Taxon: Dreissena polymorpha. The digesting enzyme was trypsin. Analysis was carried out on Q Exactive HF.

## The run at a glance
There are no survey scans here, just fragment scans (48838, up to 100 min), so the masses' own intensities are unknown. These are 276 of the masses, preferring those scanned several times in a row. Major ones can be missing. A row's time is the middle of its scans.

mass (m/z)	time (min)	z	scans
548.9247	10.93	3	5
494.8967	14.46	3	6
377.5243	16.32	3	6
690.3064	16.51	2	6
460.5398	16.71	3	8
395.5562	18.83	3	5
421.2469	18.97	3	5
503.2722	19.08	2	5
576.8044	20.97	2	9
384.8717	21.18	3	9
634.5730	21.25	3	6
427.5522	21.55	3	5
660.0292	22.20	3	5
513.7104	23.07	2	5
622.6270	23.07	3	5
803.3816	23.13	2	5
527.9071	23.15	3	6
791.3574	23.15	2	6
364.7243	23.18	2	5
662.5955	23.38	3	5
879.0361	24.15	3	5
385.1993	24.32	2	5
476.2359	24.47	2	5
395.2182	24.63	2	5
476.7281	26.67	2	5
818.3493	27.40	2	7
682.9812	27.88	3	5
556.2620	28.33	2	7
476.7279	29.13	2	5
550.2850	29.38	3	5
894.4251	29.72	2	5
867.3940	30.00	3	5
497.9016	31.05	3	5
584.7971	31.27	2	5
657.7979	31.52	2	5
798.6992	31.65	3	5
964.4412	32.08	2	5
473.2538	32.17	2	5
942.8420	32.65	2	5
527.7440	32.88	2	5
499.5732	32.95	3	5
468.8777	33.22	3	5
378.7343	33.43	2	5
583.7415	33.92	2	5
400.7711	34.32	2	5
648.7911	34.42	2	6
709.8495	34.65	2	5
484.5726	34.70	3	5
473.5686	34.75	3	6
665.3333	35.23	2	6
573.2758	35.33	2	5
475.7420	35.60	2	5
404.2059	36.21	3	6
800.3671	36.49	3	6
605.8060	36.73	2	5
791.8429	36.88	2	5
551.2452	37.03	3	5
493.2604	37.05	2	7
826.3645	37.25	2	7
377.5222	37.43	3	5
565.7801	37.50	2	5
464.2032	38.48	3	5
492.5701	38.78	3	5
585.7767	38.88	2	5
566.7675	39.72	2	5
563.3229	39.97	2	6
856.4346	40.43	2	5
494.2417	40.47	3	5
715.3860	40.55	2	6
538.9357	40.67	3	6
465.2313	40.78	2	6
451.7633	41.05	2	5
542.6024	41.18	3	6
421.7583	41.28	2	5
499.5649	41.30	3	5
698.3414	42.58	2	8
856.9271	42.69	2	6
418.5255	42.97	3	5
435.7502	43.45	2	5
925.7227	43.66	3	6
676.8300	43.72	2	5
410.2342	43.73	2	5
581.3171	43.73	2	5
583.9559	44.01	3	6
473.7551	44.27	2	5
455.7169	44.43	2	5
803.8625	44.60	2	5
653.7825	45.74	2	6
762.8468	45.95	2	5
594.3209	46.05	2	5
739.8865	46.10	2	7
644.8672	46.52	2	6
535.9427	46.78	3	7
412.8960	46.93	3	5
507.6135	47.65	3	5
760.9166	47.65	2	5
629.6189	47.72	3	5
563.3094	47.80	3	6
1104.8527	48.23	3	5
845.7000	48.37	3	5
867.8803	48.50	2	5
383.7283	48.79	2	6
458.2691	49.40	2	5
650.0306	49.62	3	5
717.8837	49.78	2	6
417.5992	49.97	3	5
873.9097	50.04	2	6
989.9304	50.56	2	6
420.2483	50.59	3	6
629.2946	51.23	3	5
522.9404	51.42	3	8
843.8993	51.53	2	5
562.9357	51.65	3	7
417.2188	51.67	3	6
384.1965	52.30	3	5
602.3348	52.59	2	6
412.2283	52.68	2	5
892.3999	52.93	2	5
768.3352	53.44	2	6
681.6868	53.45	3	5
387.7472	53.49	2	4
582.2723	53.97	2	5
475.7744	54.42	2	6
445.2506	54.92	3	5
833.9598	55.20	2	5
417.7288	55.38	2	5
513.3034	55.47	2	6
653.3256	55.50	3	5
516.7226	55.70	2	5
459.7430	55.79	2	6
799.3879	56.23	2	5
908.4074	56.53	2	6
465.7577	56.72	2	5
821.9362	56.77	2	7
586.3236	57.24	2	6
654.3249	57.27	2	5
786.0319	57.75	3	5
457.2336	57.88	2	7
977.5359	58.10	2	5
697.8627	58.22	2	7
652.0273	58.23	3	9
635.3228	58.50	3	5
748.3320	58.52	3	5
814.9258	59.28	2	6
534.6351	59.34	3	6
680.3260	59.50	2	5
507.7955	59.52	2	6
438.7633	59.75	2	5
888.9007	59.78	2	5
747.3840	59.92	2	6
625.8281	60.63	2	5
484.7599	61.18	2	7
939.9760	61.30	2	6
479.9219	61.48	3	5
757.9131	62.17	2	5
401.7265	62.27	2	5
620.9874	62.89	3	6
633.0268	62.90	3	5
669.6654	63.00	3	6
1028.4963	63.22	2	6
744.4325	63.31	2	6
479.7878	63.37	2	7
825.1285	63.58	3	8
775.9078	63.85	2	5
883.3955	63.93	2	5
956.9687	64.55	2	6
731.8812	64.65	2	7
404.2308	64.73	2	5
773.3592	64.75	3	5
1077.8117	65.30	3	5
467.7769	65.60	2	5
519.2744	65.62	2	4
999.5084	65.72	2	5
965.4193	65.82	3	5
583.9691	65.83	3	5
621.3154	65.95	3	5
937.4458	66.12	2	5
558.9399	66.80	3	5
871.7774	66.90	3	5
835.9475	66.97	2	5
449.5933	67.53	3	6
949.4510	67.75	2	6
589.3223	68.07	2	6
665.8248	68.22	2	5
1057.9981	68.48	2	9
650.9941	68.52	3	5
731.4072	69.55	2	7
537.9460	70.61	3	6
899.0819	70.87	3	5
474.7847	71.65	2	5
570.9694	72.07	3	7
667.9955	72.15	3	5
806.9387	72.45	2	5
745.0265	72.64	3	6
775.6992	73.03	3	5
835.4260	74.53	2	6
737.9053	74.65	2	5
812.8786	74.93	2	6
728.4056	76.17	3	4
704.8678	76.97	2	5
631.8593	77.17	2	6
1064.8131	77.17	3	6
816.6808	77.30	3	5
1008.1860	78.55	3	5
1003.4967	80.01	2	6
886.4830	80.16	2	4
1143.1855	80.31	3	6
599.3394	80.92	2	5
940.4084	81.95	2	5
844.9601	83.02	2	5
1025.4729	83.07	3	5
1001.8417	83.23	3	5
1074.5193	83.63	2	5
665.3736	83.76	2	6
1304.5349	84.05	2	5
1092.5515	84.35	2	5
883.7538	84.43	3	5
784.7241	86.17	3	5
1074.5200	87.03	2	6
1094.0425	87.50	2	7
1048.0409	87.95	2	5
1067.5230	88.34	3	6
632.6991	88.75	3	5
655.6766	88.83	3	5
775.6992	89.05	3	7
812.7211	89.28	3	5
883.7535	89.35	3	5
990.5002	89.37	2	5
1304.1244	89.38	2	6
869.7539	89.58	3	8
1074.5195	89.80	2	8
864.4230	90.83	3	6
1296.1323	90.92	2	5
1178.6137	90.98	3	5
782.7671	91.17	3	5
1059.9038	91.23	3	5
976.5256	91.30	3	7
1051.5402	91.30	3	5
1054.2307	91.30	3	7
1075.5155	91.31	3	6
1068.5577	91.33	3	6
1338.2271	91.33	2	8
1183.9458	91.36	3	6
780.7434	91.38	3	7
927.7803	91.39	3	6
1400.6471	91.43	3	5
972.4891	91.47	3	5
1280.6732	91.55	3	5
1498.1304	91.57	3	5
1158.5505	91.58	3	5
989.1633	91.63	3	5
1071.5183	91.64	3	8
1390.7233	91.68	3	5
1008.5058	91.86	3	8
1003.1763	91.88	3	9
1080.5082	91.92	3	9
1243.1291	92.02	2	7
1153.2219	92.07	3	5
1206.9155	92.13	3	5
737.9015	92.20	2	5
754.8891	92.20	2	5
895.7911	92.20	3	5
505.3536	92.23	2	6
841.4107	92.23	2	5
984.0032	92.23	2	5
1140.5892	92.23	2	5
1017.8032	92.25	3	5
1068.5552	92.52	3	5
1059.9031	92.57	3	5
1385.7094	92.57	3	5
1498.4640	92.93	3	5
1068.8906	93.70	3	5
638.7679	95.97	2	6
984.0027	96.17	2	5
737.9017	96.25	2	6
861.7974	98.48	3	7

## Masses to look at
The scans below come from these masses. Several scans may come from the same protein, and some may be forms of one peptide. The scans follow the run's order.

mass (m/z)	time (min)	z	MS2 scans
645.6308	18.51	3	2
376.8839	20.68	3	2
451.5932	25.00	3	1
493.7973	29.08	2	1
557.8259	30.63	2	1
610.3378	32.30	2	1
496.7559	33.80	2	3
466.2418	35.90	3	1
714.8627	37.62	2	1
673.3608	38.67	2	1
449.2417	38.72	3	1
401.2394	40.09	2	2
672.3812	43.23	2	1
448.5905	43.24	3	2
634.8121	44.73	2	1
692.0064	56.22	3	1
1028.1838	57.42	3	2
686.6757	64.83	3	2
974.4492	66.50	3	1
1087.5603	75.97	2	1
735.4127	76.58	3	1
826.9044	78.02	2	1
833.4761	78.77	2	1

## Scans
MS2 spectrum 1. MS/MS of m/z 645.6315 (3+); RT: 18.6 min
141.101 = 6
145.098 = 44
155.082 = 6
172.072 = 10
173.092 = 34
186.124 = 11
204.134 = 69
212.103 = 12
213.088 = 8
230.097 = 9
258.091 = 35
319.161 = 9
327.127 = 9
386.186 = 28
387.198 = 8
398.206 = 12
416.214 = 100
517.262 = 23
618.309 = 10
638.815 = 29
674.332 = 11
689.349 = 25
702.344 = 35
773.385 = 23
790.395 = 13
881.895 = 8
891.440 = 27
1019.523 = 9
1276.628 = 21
Fragment annotation: 416.214 y4, 204.134 y2, 145.098 a2, 258.091 int(PC(+57.02)), 173.092 b2, 638.815 y12^2, 386.186 int(PC(+57.02)K), 891.440 y9, 689.349 y7, 517.262 y5, 1276.628 y12, 790.395 y8, 398.206 y4-18, 212.103 b3-18, 674.332 y13^2, 186.124 y2-18, 172.072 int(GN), 618.309 y6, 327.127 b4-17, 319.161 y3, 230.097 int(PC(+57.02)-28), 1019.523 y10, 213.088 int(PD), 881.895 y17^2, 155.082 b2-18
Proposed peptide: ATGNEDAPC(+57.02)KTTATTPDGK
Probability: 99%
Other possibilities: none
Protein: Uncharacterized protein (DPMN_118122, A0A9D4JN80)

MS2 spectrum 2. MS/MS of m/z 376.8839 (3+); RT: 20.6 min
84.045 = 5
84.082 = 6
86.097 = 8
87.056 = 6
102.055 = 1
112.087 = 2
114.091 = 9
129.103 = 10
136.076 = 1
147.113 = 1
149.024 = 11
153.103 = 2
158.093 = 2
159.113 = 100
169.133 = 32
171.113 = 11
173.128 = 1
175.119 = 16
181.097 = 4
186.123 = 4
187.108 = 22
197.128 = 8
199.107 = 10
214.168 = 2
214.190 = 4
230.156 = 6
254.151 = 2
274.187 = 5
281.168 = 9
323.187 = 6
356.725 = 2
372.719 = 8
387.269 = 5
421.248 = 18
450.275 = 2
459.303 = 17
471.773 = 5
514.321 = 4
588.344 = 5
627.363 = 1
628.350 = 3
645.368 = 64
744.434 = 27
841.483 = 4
Fragment annotation: 159.113 a2, 645.368 y6, 169.133 int(PV-28), 744.434 y7, 187.108 b2, 421.248 y8^2, 459.303 y4, 175.119 y1, 171.113 int(TP-28), 199.107 int(TP), 281.168 y8^3, 197.128 int(PV), 372.719 y7^2, 230.156 y4^2, 84.082 immonium K-17, 323.187 y6^2, 274.187 y2, 471.773 y9^2, 588.344 y5, 84.045 immonium E-18, 186.123 int(GK), 181.097 int(TP-18), 841.483 y8, 254.151 int(PVG), 158.093 y1-17, 112.087 immonium R-17, 627.363 y6-18, 102.055 immonium E
Proposed peptide: SVTPVGEGKVR
Probability: 99%
Other possibilities: none
Protein: Uncharacterized protein (DPMN_118122, A0A9D4JN80)

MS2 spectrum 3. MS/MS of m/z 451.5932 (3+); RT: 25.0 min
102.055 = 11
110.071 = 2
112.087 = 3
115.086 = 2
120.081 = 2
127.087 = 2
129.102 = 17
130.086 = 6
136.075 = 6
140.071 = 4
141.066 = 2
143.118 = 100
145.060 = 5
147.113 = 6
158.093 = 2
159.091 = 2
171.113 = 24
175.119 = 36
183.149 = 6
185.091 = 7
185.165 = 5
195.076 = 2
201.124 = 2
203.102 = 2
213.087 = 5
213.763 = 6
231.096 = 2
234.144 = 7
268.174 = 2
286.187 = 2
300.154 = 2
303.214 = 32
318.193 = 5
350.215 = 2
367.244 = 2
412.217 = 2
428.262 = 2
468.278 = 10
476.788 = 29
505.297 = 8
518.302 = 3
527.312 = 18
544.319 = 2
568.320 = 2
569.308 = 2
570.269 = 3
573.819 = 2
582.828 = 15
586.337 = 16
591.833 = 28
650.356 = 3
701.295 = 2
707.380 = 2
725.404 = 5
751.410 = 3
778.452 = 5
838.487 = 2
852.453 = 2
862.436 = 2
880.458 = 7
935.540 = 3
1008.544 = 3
Fragment annotation: 143.118 a2, 175.119 y1, 303.214 y2, 476.788 y8^2, 591.833 y10^2, 171.113 b2, 527.312 y9^2, 582.828 y10-18^2, 102.055 immonium E, 468.278 y8-17^2, 725.404 y6-17, 213.087 int(ET-18), 935.540 y8-17, 518.302 y9-18^2, 112.087 immonium R-17, 203.102 int(ET-28), 286.187 y2-17, 231.096 int(ET), 367.244 int(PIR), 428.262 y7^2, 412.217 int(PGEK), 300.154 b3, 568.320 y5-18, 838.487 y7-17, 569.308 y5-17, 158.093 y1-17
Proposed peptide: GLETPIRPGEKR
Probability: 99%
Other possibilities: none
Protein: Uncharacterized protein (DPMN_118122, A0A9D4JN80)

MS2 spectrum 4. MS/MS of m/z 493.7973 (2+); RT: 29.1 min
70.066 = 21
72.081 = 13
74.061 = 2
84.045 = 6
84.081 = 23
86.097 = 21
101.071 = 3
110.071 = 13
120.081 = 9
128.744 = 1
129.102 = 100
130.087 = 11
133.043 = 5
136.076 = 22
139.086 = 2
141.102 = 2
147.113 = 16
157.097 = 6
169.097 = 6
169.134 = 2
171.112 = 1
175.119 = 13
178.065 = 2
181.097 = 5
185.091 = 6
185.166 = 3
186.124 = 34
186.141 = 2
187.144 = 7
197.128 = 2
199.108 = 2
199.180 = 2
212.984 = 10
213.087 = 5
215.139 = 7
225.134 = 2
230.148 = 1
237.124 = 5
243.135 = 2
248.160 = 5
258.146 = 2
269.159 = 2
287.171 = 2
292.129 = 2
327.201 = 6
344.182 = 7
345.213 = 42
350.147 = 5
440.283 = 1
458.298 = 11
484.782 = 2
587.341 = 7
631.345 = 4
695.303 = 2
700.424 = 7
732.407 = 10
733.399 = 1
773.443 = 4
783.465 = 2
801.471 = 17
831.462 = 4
Fragment annotation: 129.102 y1-18, 345.213 y3, 186.124 b2, 84.081 immonium K-17, 70.066 immonium P, 86.097 immonium L/I, 801.471 y7, 147.113 y1, 458.298 y4, 130.087 y1-17, 587.341 y5, 344.182 int(TIE), 700.424 y6, 327.201 y3-18, 169.097 b2-17, 84.045 immonium E-18, 248.160 y2, 269.159 b3-18, 287.171 b3, 74.061 immonium T, 783.465 y7-18, 230.148 y2-18, 440.283 y4-18
Proposed peptide: GKTIELPTK
Probability: 99%
Other possibilities: none
Protein: Uncharacterized protein (DPMN_118122, A0A9D4JN80)

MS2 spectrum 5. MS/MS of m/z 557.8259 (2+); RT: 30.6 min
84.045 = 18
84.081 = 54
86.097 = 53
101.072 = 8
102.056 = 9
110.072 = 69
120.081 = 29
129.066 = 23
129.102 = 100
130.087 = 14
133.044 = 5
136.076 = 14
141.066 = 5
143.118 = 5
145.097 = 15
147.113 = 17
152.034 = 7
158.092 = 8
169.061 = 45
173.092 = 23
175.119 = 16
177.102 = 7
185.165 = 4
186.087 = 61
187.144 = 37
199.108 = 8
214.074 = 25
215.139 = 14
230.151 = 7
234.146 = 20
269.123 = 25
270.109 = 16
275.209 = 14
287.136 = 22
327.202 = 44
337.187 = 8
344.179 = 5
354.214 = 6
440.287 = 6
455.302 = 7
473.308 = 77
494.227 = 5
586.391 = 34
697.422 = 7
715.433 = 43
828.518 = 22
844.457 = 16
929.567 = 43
Fragment annotation: 129.102 y1-18, 473.308 y4, 186.087 b2, 84.081 immonium K-17, 86.097 immonium L/I, 169.061 b2-17, 327.202 int(PTK), 929.567 y8, 715.433 y6, 187.144 int(TI-28), 586.391 y5, 269.123 b3-18, 287.136 b3, 828.518 y7, 84.045 immonium E-18, 147.113 y1, 270.109 b3-17, 215.139 int(TI), 130.087 y1-17, 275.209 y2, 102.056 immonium E, 158.092 a2, 199.108 int(PT), 101.072 immonium Q, 697.422 y6-18, 455.302 y4-18, 230.151 int(TK), 440.287 int(LPTK), 344.179 int(TIE)
Proposed peptide: GQTIELPTKK
Probability: 99%
Other possibilities: none
Protein: Uncharacterized protein (DPMN_118122, A0A9D4JN80)

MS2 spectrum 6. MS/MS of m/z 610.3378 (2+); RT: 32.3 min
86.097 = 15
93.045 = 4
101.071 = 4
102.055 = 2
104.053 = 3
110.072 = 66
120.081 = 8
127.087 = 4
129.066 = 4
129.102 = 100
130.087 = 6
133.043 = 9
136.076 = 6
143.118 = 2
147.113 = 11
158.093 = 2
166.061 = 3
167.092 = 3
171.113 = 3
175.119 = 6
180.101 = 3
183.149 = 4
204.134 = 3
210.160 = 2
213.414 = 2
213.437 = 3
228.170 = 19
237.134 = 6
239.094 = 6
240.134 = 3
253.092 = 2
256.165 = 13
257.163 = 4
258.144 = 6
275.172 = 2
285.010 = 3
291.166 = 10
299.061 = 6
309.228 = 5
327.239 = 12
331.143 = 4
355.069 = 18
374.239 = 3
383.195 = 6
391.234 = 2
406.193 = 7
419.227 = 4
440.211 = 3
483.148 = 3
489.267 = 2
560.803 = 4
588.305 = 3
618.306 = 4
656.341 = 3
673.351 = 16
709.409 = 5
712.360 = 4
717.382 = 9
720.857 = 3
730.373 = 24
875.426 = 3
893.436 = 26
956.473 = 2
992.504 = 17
Fragment annotation: 129.102 y1-18, 893.436 y9, 730.373 y8, 228.170 b2, 992.504 y10, 673.351 y7, 86.097 immonium L/I, 327.239 b3, 147.113 y1, 291.166 y3, 406.193 y4, 130.087 y1-17, 383.195 int(PGLD), 136.076 immonium Y, 309.228 b3-18, 712.360 y8-18, 560.803 y11^2, 875.426 y9-18, 204.134 y2, 391.234 int(KVY), 210.160 b2-18
Proposed peptide: VKVYGPGLDSGK
Probability: 99%
Other possibilities: none
Protein: Uncharacterized protein (DPMN_118122, A0A9D4JN80)

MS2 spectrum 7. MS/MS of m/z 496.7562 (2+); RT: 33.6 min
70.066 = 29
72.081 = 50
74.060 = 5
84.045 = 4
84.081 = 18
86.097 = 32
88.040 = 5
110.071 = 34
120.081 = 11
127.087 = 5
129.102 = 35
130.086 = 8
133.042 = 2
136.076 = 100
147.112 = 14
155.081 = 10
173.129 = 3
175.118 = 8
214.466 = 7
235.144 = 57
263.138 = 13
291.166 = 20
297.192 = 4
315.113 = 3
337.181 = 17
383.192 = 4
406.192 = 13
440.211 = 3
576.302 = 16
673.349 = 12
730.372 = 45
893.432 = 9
Against scan 6, the neutral mass is about 227.16 Da lighter. Shared peaks include that scan's y1, y3, y4, y7, y8 and y9.
Fragment annotation: 136.076 immonium Y, 235.144 a2, 72.081 immonium V, 730.372 y8, 129.102 y1-18, 86.097 immonium L/I, 70.066 immonium P, 291.166 y3, 84.081 immonium K-17, 337.181 y7^2, 576.302 y6, 147.112 y1, 406.192 y4, 263.138 b2, 673.349 y7, 155.081 int(GP), 893.432 y9, 130.086 y1-17, 127.087 int(GP-28), 88.040 immonium D, 383.192 int(PGLD)
Proposed peptide: VYGPGLDSGK
Probability: 99%
Other possibilities: none
Protein: Uncharacterized protein (DPMN_118122, A0A9D4JN80)

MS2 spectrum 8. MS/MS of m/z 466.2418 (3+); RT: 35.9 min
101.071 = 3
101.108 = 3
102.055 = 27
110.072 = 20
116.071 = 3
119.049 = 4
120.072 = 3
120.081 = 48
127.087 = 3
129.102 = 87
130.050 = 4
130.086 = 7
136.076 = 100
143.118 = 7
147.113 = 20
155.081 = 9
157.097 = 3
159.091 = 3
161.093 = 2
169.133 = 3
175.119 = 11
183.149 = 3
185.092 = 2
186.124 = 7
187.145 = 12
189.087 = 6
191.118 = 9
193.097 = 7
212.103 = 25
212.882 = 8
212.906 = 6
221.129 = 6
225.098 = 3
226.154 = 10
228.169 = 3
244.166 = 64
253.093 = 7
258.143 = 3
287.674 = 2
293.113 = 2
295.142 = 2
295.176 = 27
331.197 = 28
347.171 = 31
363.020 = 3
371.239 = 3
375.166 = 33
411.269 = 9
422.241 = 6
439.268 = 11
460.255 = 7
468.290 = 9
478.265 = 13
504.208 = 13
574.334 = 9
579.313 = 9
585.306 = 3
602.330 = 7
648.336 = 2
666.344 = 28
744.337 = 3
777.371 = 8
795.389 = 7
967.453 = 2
Fragment annotation: 136.076 immonium Y, 129.102 y1-18, 244.166 y2, 120.081 immonium F, 375.166 int(PGGY), 331.197 y3, 666.344 y6, 102.055 immonium E, 212.103 int(PGG), 147.113 y1, 504.208 int(PGGYE), 478.265 y4, 439.268 b5, 226.154 y2-18, 574.334 a6, 155.081 int(PG), 411.269 a5, 579.313 y5, 777.371 y7-18, 602.330 b6, 460.255 y4-18, 130.086 y1-17, 795.389 y7, 189.087 int(ST), 422.241 b5-17, 101.108 a1, 228.169 b2, 127.087 int(PG-28), 157.097 y3-18^2, 585.306 b6-17, 293.113 int(YE), 161.093 int(ST-28), 185.092 int(SP), 648.336 y6-18
Proposed peptide: KVPGGYESTFSPK
Probability: 99%
Other possibilities: none
Protein: Uncharacterized protein (DPMN_118122, A0A9D4JN80)

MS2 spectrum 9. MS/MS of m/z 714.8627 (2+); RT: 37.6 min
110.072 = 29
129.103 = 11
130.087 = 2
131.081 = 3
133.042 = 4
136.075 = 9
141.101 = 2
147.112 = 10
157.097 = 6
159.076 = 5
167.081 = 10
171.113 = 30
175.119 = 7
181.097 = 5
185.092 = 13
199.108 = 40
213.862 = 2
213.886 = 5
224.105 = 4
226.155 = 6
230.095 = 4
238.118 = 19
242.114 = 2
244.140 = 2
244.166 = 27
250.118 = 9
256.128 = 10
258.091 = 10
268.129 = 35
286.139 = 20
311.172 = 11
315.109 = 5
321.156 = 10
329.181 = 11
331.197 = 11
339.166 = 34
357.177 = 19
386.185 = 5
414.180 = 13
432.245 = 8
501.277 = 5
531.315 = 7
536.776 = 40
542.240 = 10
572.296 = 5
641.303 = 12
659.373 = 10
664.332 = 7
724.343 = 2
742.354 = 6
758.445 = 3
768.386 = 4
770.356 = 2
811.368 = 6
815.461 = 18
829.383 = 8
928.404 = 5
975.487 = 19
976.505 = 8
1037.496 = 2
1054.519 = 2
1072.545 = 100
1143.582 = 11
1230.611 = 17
Fragment annotation: 1072.545 y10, 199.108 b2, 536.776 y10^2, 268.129 b3-18, 339.166 b4-18, 171.113 a2, 244.166 y2, 286.139 b3, 975.487 y9, 357.177 b4, 238.118 int(PSA-18), 815.461 y8, 1230.611 y12, 185.092 int(PS), 414.180 int(PC(+57.02)GV), 641.303 int(PC(+57.02)GVQV), 331.197 y3, 329.181 a4, 1143.582 y11, 129.103 y1-18, 659.373 y6, 256.128 int(PSA), 542.240 int(PC(+57.02)GVQ), 167.081 int(PS-18), 147.112 y1, 258.091 int(PC(+57.02)), 432.245 y4, 531.315 y5, 664.332 y13^2, 226.155 y2-18, 157.097 int(GV), 742.354 a8, 181.097 b2-18, 159.076 int(SA), 572.296 y11^2, 230.095 int(PC(+57.02)-28), 133.042 immonium C(cam), 758.445 y7, 131.081 int(SA-28), 130.087 y1-17, 770.356 b8
Proposed peptide: TPSAPC(+57.02)GVQVTSPK
Probability: 99%
Other possibilities: none
Protein: Uncharacterized protein (DPMN_118122, A0A9D4JN80)

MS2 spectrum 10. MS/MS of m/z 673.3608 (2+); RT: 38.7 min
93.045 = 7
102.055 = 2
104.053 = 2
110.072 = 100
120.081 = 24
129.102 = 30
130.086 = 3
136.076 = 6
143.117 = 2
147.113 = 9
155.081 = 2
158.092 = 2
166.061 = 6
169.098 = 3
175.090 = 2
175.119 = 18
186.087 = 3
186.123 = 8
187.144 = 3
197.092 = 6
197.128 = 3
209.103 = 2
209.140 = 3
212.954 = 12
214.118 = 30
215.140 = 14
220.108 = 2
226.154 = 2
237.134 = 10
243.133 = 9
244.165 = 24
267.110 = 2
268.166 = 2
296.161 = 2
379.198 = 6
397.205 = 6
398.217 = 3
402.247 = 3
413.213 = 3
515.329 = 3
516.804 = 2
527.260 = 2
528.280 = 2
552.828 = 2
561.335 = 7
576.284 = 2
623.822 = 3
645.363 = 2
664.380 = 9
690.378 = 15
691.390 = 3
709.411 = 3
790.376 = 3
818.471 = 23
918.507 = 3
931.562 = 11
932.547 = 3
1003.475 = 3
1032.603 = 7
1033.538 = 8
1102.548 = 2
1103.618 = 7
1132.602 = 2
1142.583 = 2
Fragment annotation: 129.102 y1-18, 214.118 b2, 244.165 y2, 120.081 immonium F, 147.113 y1, 186.123 a2, 1033.538 y9, 197.092 b2-17, 1003.475 b9, 130.086 y1-17, 918.507 y8, 623.822 y11^2, 102.055 immonium E, 226.154 y2-18, 1132.602 y10, 296.161 b3-17, 1102.548 b10
Proposed peptide: VNVDFNGKEVPK
Probability: 99%
Other possibilities: none
Protein: Uncharacterized protein (DPMN_118122, A0A9D4JN80)

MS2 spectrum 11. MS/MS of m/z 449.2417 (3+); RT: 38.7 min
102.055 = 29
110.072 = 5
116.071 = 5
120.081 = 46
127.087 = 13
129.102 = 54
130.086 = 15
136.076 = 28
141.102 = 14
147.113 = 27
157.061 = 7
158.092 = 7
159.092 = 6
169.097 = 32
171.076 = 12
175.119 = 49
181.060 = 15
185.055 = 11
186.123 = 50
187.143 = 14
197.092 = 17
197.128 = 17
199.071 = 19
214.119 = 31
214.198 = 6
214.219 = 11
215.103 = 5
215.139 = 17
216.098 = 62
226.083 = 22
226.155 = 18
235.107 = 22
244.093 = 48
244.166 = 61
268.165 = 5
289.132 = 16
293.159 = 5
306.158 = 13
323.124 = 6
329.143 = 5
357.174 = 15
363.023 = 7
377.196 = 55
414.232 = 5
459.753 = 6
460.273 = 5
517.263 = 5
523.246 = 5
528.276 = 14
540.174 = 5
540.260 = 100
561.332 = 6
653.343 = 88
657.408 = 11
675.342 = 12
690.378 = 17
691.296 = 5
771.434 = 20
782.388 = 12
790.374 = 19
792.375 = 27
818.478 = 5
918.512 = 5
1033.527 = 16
The same neutral mass as scan 10, at another charge and at about the same time. The peaks in common include scan 10's b2, y1, y2, y8 and y9.
Fragment annotation: 244.166 y2, 129.102 y1-18, 186.123 a2, 120.081 immonium F, 214.119 b2, 102.055 immonium E, 147.113 y1, 771.434 y7, 226.155 y2-18, 197.092 b2-17, 1033.527 y9, 130.086 y1-17, 459.753 y8^2, 517.263 y9^2, 918.512 y8, 329.143 int(NVD), 414.232 int(GKEV)
Proposed peptide: VNVDFNGKEVPK
Probability: 99%
Other possibilities: none
Protein: Uncharacterized protein (DPMN_118122, A0A9D4JN80)

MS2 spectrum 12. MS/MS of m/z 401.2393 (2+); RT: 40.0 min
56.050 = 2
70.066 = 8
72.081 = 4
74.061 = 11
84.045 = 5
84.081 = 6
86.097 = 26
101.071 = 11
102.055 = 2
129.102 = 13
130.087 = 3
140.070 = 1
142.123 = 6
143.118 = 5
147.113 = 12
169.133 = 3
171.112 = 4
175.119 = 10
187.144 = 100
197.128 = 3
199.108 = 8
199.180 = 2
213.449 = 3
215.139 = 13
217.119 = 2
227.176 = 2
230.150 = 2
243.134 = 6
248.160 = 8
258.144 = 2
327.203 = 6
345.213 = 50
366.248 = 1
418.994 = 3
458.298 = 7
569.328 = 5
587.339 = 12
Compared with scan 4, the neutral mass is about 185.12 Da lighter. The peaks in common include that scan's y1, y2, y3, y4 and y5.
Fragment annotation: 187.144 a2, 345.213 y3, 86.097 immonium L/I, 215.139 b2, 129.102 y1-18, 587.339 y5, 147.113 y1, 74.061 a1, 248.160 y2, 70.066 immonium P, 199.108 int(PT), 458.298 y4, 84.081 immonium K-17, 327.203 y3-18, 243.134 int(IE), 569.328 y5-18, 84.045 immonium E-18, 171.112 int(PT-28), 130.087 y1-17, 197.128 b2-18, 230.150 y2-18, 102.055 immonium E
Proposed peptide: TIELPTK
Probability: 99%
Other possibilities: none
Protein: Uncharacterized protein (DPMN_118122, A0A9D4JN80)

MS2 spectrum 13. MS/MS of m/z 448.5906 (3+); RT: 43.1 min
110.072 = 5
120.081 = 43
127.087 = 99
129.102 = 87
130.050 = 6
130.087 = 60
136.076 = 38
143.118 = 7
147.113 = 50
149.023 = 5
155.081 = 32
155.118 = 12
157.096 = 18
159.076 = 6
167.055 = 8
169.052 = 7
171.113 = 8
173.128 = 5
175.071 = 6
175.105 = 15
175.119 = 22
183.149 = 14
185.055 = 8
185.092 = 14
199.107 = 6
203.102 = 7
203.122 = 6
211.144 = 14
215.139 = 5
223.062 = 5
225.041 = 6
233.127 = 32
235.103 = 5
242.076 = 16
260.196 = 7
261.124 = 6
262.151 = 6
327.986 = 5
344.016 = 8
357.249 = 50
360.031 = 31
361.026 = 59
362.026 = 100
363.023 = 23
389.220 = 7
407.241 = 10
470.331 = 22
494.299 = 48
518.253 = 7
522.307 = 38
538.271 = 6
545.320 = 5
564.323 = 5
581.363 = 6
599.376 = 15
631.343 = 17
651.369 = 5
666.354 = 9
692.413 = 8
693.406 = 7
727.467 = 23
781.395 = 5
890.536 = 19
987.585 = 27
Fragment annotation: 127.087 a2, 129.102 y1-18, 130.087 y1-17, 357.249 y3, 147.113 y1, 494.299 y8^2, 136.076 immonium Y, 155.081 b2, 987.585 y8, 727.467 y6, 470.331 y4, 890.536 y7, 631.343 int(PYKEL), 599.376 y5, 260.196 y2, 389.220 int(PYK), 581.363 y5-18
Proposed peptide: GPTTPYKELPLK
Probability: 99%
Other possibilities: none
Protein: Uncharacterized protein (DPMN_118122, A0A9D4JN80)

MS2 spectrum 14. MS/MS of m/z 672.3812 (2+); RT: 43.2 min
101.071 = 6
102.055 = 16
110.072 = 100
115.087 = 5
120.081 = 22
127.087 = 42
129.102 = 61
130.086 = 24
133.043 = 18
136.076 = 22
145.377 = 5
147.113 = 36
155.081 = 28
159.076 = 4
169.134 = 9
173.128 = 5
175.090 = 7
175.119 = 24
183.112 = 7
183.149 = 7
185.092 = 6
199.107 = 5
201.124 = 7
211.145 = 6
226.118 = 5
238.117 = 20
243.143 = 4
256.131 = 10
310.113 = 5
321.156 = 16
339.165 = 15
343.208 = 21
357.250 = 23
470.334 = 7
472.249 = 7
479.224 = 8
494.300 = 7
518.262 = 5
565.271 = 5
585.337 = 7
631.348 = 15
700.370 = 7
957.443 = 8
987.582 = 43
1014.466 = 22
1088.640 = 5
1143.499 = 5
Same neutral mass as scan 13, in a different charge state and at about the same time. Shared peaks include that scan's b2, y1, y3, y4, y8 and y8^2.
Fragment annotation: 129.102 y1-18, 987.582 y8, 127.087 a2, 147.113 y1, 155.081 b2, 130.086 y1-17, 357.250 y3, 136.076 immonium Y, 238.117 b3-18, 102.055 immonium E, 339.165 b4-18, 631.348 int(PYKEL), 256.131 b3, 494.300 y8^2, 470.334 y4, 518.262 int(PYKE), 1088.640 y9
Proposed peptide: GPTTPYKELPLK
Probability: 99%
Other possibilities: none
Protein: Uncharacterized protein (DPMN_118122, A0A9D4JN80)

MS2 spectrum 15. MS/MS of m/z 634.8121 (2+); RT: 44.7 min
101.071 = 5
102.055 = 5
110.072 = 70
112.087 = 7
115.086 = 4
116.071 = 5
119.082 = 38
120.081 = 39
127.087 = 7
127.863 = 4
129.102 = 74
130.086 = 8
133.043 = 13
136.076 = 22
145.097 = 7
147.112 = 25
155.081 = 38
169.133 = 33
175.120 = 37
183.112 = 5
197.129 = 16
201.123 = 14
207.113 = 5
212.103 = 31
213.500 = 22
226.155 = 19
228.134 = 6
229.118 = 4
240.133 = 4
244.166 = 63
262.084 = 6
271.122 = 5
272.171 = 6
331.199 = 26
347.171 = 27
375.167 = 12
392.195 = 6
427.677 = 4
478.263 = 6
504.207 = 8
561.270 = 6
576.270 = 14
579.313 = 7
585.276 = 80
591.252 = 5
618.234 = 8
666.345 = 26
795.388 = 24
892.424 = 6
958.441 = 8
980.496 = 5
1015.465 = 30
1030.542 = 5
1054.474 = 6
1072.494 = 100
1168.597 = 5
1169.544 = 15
Compared with scan 8, the neutral mass is about 128.09 Da lighter. The peaks in common include that scan's y1, y2, y3, y4, y5, y6 and y7.
Fragment annotation: 1072.494 y10, 585.276 y11^2, 129.102 y1-18, 244.166 y2, 120.081 immonium F, 155.081 int(PG), 169.133 a2, 212.103 int(PGG), 1015.465 y9, 666.345 y6, 331.199 y3, 147.112 y1, 795.388 y7, 136.076 immonium Y, 226.155 a3, 197.129 b2, 1169.544 y11, 576.270 y11-18^2, 375.167 int(PGGY), 130.086 y1-17, 504.207 int(PGGYE), 579.313 y5, 127.087 int(PG-28), 1054.474 y10-18, 478.263 y4, 102.055 immonium E
Proposed peptide: VPGGYESTFSPK
Probability: 99%
Other possibilities: none
Protein: Uncharacterized protein (DPMN_118122, A0A9D4JN80)

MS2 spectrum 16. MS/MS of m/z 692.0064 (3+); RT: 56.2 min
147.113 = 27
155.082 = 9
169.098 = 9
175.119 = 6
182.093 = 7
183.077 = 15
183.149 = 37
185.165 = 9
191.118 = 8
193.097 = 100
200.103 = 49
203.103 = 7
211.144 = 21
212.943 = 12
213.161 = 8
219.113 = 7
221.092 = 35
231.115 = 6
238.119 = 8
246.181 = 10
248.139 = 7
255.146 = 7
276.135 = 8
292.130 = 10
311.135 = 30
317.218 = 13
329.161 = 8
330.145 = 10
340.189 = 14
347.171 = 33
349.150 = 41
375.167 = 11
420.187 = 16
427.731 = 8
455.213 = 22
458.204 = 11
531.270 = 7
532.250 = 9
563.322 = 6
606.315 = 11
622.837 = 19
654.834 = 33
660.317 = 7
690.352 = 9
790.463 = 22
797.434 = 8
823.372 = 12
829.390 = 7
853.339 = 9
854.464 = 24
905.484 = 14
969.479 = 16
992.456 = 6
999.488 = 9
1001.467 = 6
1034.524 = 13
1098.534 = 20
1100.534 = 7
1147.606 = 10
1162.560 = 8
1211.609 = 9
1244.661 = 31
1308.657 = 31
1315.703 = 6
Fragment annotation: 193.097 a2, 200.103 int(QA), 349.150 b3, 183.149 int(PL-28), 221.092 b2, 654.834 y12^2, 347.171 int(AQF), 1308.657 y12, 1244.661 y12-64, 147.113 y1, 455.213 int(PLED), 790.463 y8-64, 211.144 int(PL), 1098.534 y10, 622.837 y12-64^2, 420.187 b4, 969.479 y9, 340.189 int(PLE), 905.484 y9-64, 317.218 y3, 1034.524 y10-64, 246.181 y2, 1147.606 y11-64, 292.130 int(YQ), 169.098 int(AP), 690.352 y13^2, 1211.609 y11, 155.082 int(GP), 427.731 y8^2, 797.434 y7, 191.118 int(FA-28), 276.135 int(QF), 248.139 int(QF-28), 219.113 int(FA), 563.322 y5, 1315.703 y13-64
Proposed peptide: GYQAQFAPLEDGPHM(+15.99)VAVK
Probability: 99%
Other possibilities: none
Protein: Uncharacterized protein (DPMN_118122, A0A9D4JN80)

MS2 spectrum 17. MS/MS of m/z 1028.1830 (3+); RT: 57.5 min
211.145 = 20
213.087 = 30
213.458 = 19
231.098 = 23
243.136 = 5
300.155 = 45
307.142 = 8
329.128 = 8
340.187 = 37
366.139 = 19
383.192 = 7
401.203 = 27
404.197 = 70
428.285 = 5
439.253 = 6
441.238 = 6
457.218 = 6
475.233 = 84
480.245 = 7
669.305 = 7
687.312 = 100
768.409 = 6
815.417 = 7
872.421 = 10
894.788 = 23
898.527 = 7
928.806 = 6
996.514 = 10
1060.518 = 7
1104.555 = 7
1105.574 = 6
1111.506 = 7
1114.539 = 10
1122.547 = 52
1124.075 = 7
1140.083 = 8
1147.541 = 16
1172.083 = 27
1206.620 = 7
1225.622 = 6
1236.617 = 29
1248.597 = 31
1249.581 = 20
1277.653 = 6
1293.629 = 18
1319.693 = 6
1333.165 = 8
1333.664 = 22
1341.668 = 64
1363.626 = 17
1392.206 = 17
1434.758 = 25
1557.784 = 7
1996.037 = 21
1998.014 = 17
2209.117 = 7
Fragment annotation: 687.312 y6, 475.233 y4, 404.197 y3, 1341.668 y25^2, 1122.547 y21^2, 300.155 b3, 340.187 int(PIE), 1248.597 y12, 213.087 int(PD), 1236.617 y23^2, 401.203 b4, 1172.083 y22^2, 231.098 int(ET), 1333.664 y25-17^2 M+1, 211.145 int(PI), 1363.626 y13, 1392.206 y26^2, 1147.541 y11, 872.421 y8, 329.128 int(APC(+57.02)), 307.142 y2, 1333.165 y25-17^2, 669.305 y6-18, 383.192 b4-18, 815.417 y7, 480.245 b5-18, 1060.518 y10, 441.238 int(LETP), 439.253 int(PIEV), 1277.653 b12-18, 457.218 int(GENR)
Proposed peptide: GLETPIEVGENRPITIDTSSTGKPDAPC(+57.02)K
Probability: 99%
Other possibilities: none
Protein: Uncharacterized protein (DPMN_118122, A0A9D4JN80)

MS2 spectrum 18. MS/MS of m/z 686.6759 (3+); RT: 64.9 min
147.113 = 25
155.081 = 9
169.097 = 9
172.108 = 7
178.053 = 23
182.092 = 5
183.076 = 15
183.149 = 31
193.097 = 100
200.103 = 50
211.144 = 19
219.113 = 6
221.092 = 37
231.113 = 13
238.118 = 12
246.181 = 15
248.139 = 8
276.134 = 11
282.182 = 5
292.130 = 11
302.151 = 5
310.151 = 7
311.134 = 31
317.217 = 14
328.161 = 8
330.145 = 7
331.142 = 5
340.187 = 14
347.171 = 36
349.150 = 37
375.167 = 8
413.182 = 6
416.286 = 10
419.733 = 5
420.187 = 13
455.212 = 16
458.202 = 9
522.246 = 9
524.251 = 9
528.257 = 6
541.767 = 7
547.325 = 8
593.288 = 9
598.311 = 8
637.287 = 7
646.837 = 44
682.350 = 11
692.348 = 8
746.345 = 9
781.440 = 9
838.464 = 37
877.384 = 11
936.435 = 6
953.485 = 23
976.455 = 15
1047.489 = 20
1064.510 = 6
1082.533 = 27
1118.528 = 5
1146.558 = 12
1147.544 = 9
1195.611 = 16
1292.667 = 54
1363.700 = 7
Compared with scan 16, this peptide measures about 15.99 Da lighter. Shared peaks include that scan's b2, b3, b4, y1, y2 and y3. Moved by the same mass, divided by the ion's charge: that scan's y5 to 547.325, y7 to 781.440, y8^2 to 419.733, y9 to 953.485, y10 to 1082.533.
Fragment annotation: 193.097 a2, 1292.667 y12, 200.103 int(QA), 646.837 y12^2, 349.150 b3, 838.464 y8, 221.092 b2, 347.171 int(AQF), 183.149 int(PL-28), 1082.533 y10, 147.113 y1, 953.485 y9, 211.144 int(PL), 455.212 int(PLED), 1195.611 y11, 246.181 y2, 317.217 y3, 340.187 int(PLE), 420.187 b4, 276.134 int(QF), 682.350 y13^2, 292.130 int(YQ), 416.286 y4, 155.081 int(GP), 169.097 int(AP), 781.440 y7, 598.311 y11^2, 328.161 int(QAQ), 248.139 int(QF-28), 547.325 y5, 172.108 int(QA-28), 541.767 y10^2, 1363.700 y13, 219.113 int(FA), 1064.510 y10-18, 302.151 int(MVA), 419.733 y8^2, 331.142 b3-18, 282.182 int(APL)
Proposed peptide: GYQAQFAPLEDGPHMVAVK
Probability: 99%
Other possibilities: none
Protein: Uncharacterized protein (DPMN_118122, A0A9D4JN80)

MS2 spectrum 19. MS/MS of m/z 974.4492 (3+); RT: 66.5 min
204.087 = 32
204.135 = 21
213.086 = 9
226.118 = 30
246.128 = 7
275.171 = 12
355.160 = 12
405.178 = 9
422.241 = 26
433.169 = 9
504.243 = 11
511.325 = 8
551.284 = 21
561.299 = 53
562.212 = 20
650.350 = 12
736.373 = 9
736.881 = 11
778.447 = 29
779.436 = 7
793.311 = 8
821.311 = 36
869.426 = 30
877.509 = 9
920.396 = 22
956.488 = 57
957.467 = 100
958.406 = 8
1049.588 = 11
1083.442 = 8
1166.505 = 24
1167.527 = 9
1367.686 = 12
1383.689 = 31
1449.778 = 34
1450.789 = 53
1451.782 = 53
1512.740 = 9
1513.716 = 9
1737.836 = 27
Fragment annotation: 821.311 b7, 1383.689 y13, 869.426 y16^2, 778.447 y7, 1737.836 y16, 422.241 y4, 920.396 b8, 204.135 y2, 551.284 y5, 562.212 int(PDGYE), 355.160 int(PQE), 650.350 y6, 275.171 y3, 1512.740 y14, 405.178 int(EFAG), 433.169 int(PDGY), 877.509 y8, 1083.442 b9
Proposed peptide: VPDGYEC(+57.02)VYTPQEGGDNYVKVEFAGK
Probability: 99%
Other possibilities: none
Protein: Uncharacterized protein (DPMN_118122, A0A9D4JN80)

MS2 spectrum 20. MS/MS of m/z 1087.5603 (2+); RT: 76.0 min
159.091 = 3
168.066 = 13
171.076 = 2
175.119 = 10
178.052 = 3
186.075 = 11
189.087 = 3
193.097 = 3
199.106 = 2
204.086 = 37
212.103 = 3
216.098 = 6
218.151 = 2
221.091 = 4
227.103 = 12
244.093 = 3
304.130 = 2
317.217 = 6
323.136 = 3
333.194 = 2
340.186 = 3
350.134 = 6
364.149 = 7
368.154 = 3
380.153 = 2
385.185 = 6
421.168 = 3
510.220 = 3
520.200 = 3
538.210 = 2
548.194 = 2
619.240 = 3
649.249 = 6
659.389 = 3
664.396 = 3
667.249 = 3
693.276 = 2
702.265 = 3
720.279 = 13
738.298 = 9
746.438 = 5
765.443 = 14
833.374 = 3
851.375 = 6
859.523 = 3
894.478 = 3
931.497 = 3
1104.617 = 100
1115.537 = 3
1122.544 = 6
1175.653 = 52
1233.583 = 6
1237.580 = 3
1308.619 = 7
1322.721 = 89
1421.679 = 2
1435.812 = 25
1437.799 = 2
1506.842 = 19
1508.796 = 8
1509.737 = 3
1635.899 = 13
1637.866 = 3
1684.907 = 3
Fragment annotation: 1104.617 y10, 1322.721 y12, 1175.653 y11, 1435.812 y13, 1506.842 y14, 765.443 y7, 720.279 b7-18, 1635.899 y15, 175.119 y1, 738.298 b7, 364.149 int(YEA), 350.134 int(EGY), 851.375 b8, 649.249 b6-18, 221.091 int(GY), 421.168 int(GYEA), 894.478 y8, 1509.737 b14, 340.186 int(PLE), 189.087 b2, 193.097 int(GY-28), 833.374 b8-18, 520.200 b5-18, 667.249 b6, 510.220 a5, 664.396 y6, 538.210 b5, 171.076 b2-18
Proposed peptide: TSEGYEAIFAPLETGPHVVR as its M+1 isotope
Probability: 90%
Other possibilities: none
Protein: Uncharacterized protein (DPMN_118122, A0A9D4JN80)

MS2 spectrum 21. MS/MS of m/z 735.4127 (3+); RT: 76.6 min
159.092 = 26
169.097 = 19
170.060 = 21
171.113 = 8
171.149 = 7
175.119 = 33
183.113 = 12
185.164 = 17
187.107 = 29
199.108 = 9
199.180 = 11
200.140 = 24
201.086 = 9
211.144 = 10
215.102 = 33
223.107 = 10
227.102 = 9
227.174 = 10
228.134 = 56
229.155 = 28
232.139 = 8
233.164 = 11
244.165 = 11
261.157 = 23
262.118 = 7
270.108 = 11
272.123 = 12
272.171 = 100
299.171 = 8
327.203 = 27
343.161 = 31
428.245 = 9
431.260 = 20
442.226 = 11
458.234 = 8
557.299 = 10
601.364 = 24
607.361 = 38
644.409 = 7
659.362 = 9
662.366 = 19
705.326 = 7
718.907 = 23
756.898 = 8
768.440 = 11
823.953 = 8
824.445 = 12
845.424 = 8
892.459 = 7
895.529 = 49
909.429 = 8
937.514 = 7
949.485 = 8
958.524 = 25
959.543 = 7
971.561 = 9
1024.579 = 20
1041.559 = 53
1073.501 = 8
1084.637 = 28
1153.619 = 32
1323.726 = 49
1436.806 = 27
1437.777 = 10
Fragment annotation: 272.171 y2, 228.134 int(VQ), 1323.726 y12, 895.529 y8, 175.119 y1, 215.102 b2, 1153.619 y10, 343.161 int(DVGA), 187.107 a2, 1436.806 y13, 327.203 int(VQV), 958.524 b19-17^2, 200.140 int(VQ-28), 718.907 y13^2, 1024.579 y9, 662.366 y12^2, 272.123 int(DVG), 442.226 b5, 211.144 int(PI), 557.299 y5, 199.108 int(EP-28), 227.102 int(EP), 299.171 int(AVQ), 171.113 int(AV), 458.234 y4, 823.953 y15-17^2, 937.514 y18-17^2
Proposed peptide: VDVGAVQVLGLEEPIKVGEPR
Probability: 99%
Other possibilities: none
Protein: Uncharacterized protein (DPMN_118122, A0A9D4JN80)

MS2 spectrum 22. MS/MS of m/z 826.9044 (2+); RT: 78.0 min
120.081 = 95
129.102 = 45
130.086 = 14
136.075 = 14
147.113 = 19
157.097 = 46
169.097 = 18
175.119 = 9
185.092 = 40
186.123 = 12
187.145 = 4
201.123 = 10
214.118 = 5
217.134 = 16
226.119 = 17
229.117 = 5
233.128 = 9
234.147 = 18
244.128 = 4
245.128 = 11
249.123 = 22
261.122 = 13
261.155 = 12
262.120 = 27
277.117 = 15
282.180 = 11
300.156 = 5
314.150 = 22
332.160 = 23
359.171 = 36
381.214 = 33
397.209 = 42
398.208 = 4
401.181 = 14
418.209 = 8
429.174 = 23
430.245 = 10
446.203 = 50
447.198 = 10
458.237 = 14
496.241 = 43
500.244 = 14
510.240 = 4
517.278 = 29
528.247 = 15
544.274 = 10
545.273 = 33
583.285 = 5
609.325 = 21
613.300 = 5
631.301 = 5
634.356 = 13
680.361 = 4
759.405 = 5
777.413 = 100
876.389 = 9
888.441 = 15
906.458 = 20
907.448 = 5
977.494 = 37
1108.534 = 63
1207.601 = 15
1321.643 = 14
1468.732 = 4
Fragment annotation: 777.413 y7, 120.081 immonium F, 1108.534 y10, 446.203 b4, 157.097 a2, 129.102 y1-18, 496.241 y4, 397.209 int(PAID), 185.092 b2, 977.494 y9, 359.171 int(PFN), 381.214 y3, 545.273 b5, 517.278 a5, 262.120 int(FN), 332.160 b3, 429.174 b4-17, 314.150 b3-18, 609.325 y5, 906.458 y8, 147.113 y1, 234.147 y2, 169.097 int(PA), 217.134 int(PF-28), 528.247 b5-17, 1207.601 y11, 888.441 y8-18, 1321.643 y12, 458.237 int(PFNV), 130.086 y1-17, 186.123 int(NV-28), 282.180 int(PAI), 245.128 int(PF), 544.274 int(PAIDF), 201.123 int(ID-28), 876.389 b8, 418.209 a4, 229.117 int(ID), 300.156 int(AID), 214.118 int(NV), 759.405 y7-18, 680.361 y6
Proposed peptide: SPFNVMAEPAIDFSK
Probability: 99%
Other possibilities: none
Protein: Uncharacterized protein (DPMN_118122, A0A9D4JN80)

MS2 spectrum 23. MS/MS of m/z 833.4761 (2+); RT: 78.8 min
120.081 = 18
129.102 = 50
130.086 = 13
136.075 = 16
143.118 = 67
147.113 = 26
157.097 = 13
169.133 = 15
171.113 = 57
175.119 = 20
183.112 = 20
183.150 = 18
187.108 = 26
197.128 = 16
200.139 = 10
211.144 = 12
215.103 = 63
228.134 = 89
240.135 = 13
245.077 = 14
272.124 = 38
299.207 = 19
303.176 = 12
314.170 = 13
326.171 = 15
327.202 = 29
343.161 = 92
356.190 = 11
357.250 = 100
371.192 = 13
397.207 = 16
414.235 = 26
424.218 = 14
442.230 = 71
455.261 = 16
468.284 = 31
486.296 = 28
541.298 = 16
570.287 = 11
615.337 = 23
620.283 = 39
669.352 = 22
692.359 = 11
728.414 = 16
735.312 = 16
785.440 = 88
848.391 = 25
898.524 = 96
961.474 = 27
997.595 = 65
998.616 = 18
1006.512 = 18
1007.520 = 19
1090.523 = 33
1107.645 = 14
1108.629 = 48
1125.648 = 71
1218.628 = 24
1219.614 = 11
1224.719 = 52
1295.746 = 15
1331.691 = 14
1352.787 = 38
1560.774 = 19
Compared with scan 21, the neutral mass is about 538.28 Da lighter. Shared peaks include that scan's b2 and b5. Moved by the same mass: scan 21's y8 to 357.250 (y3 here), y9 to 486.296 (y4 here), y10 to 615.337 (y5 here), y12 to 785.440 (y7 here), y13 to 898.524 (y8 here).
Fragment annotation: 357.250 y3, 898.524 y8, 343.161 int(DVGA), 228.134 int(VQ), 785.440 y7, 1125.648 y10, 442.230 b5, 143.118 int(AV-28), 997.595 y9, 215.103 b2, 171.113 int(AV), 1224.719 y11, 129.102 y1-18, 1108.629 y10-17, 272.124 int(DVG), 1352.787 y13, 468.284 y4-18, 327.202 int(VQV), 486.296 y4, 187.108 a2, 414.235 a5, 147.113 y1, 615.337 y5, 669.352 b7, 183.150 int(PI-28), 541.298 b6, 728.414 y6, 1295.746 y12, 1107.645 y10-18, 424.218 b5-18, 371.192 b4, 130.086 y1-17, 314.170 b3, 157.097 int(VG), 211.144 int(PI), 356.190 int(GAVQ), 200.139 int(VQ-28)
Proposed peptide: VDVGAVQVLGLEEPIK
Probability: 99%
Other possibilities: none
Protein: Uncharacterized protein (DPMN_118122, A0A9D4JN80)

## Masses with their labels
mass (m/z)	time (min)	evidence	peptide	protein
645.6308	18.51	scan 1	ATGNEDAPC(+57.02)KTTATTPDGK	Uncharacterized protein (A0A9D4JN80)
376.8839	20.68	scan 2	SVTPVGEGKVR	Uncharacterized protein (A0A9D4JN80)
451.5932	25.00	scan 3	GLETPIRPGEKR	Uncharacterized protein (A0A9D4JN80)
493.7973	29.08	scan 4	GKTIELPTK	Uncharacterized protein (A0A9D4JN80)
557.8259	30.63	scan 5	GQTIELPTKK	Uncharacterized protein (A0A9D4JN80)
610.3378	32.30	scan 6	VKVYGPGLDSGK	Uncharacterized protein (A0A9D4JN80)
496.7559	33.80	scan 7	VYGPGLDSGK	Uncharacterized protein (A0A9D4JN80)
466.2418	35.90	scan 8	KVPGGYESTFSPK	Uncharacterized protein (A0A9D4JN80)
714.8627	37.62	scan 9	TPSAPC(+57.02)GVQVTSPK	Uncharacterized protein (A0A9D4JN80)
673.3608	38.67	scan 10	VNVDFNGKEVPK	Uncharacterized protein (A0A9D4JN80)
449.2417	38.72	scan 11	VNVDFNGKEVPK	Uncharacterized protein (A0A9D4JN80)
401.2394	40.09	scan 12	TIELPTK	Uncharacterized protein (A0A9D4JN80)
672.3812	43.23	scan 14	GPTTPYKELPLK	Uncharacterized protein (A0A9D4JN80)
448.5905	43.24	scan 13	GPTTPYKELPLK	Uncharacterized protein (A0A9D4JN80)
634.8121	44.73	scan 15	VPGGYESTFSPK	Uncharacterized protein (A0A9D4JN80)
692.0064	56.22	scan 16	GYQAQFAPLEDGPHM(+15.99)VAVK	Uncharacterized protein (A0A9D4JN80)
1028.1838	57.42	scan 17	GLETPIEVGENRPITIDTSSTGKPDAPC(+57.02)K	Uncharacterized protein (A0A9D4JN80)
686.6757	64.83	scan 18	GYQAQFAPLEDGPHMVAVK	Uncharacterized protein (A0A9D4JN80)
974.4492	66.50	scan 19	VPDGYEC(+57.02)VYTPQEGGDNYVKVEFAGK	Uncharacterized protein (A0A9D4JN80)
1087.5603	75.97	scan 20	TSEGYEAIFAPLETGPHVVR as its M+1 isotope	Uncharacterized protein (A0A9D4JN80)
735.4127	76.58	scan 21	VDVGAVQVLGLEEPIKVGEPR	Uncharacterized protein (A0A9D4JN80)
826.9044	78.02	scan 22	SPFNVMAEPAIDFSK	Uncharacterized protein (A0A9D4JN80)
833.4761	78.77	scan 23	VDVGAVQVLGLEEPIK	Uncharacterized protein (A0A9D4JN80)

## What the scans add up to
- Scans 1, 2, 3, 4, 5, 6, 7, 8, 9, 10, 11, 12, 13, 14, 15, 16, 17, 18, 19, 20, 21, 22 and 23: 20 peptides of Uncharacterized protein (DPMN_118122, A0A9D4JN80). These scans cover residues 1635-1646, 1657-1670, 1681-1700, 1749-1767, 1775-1787, 1858-1869, 1871-1896, 2015-2043, 2051-2059, 2196-2216, 2241-2250, 2269-2295, 2349-2367, 2392-2403 and 2513-2523 of its 3838 residues.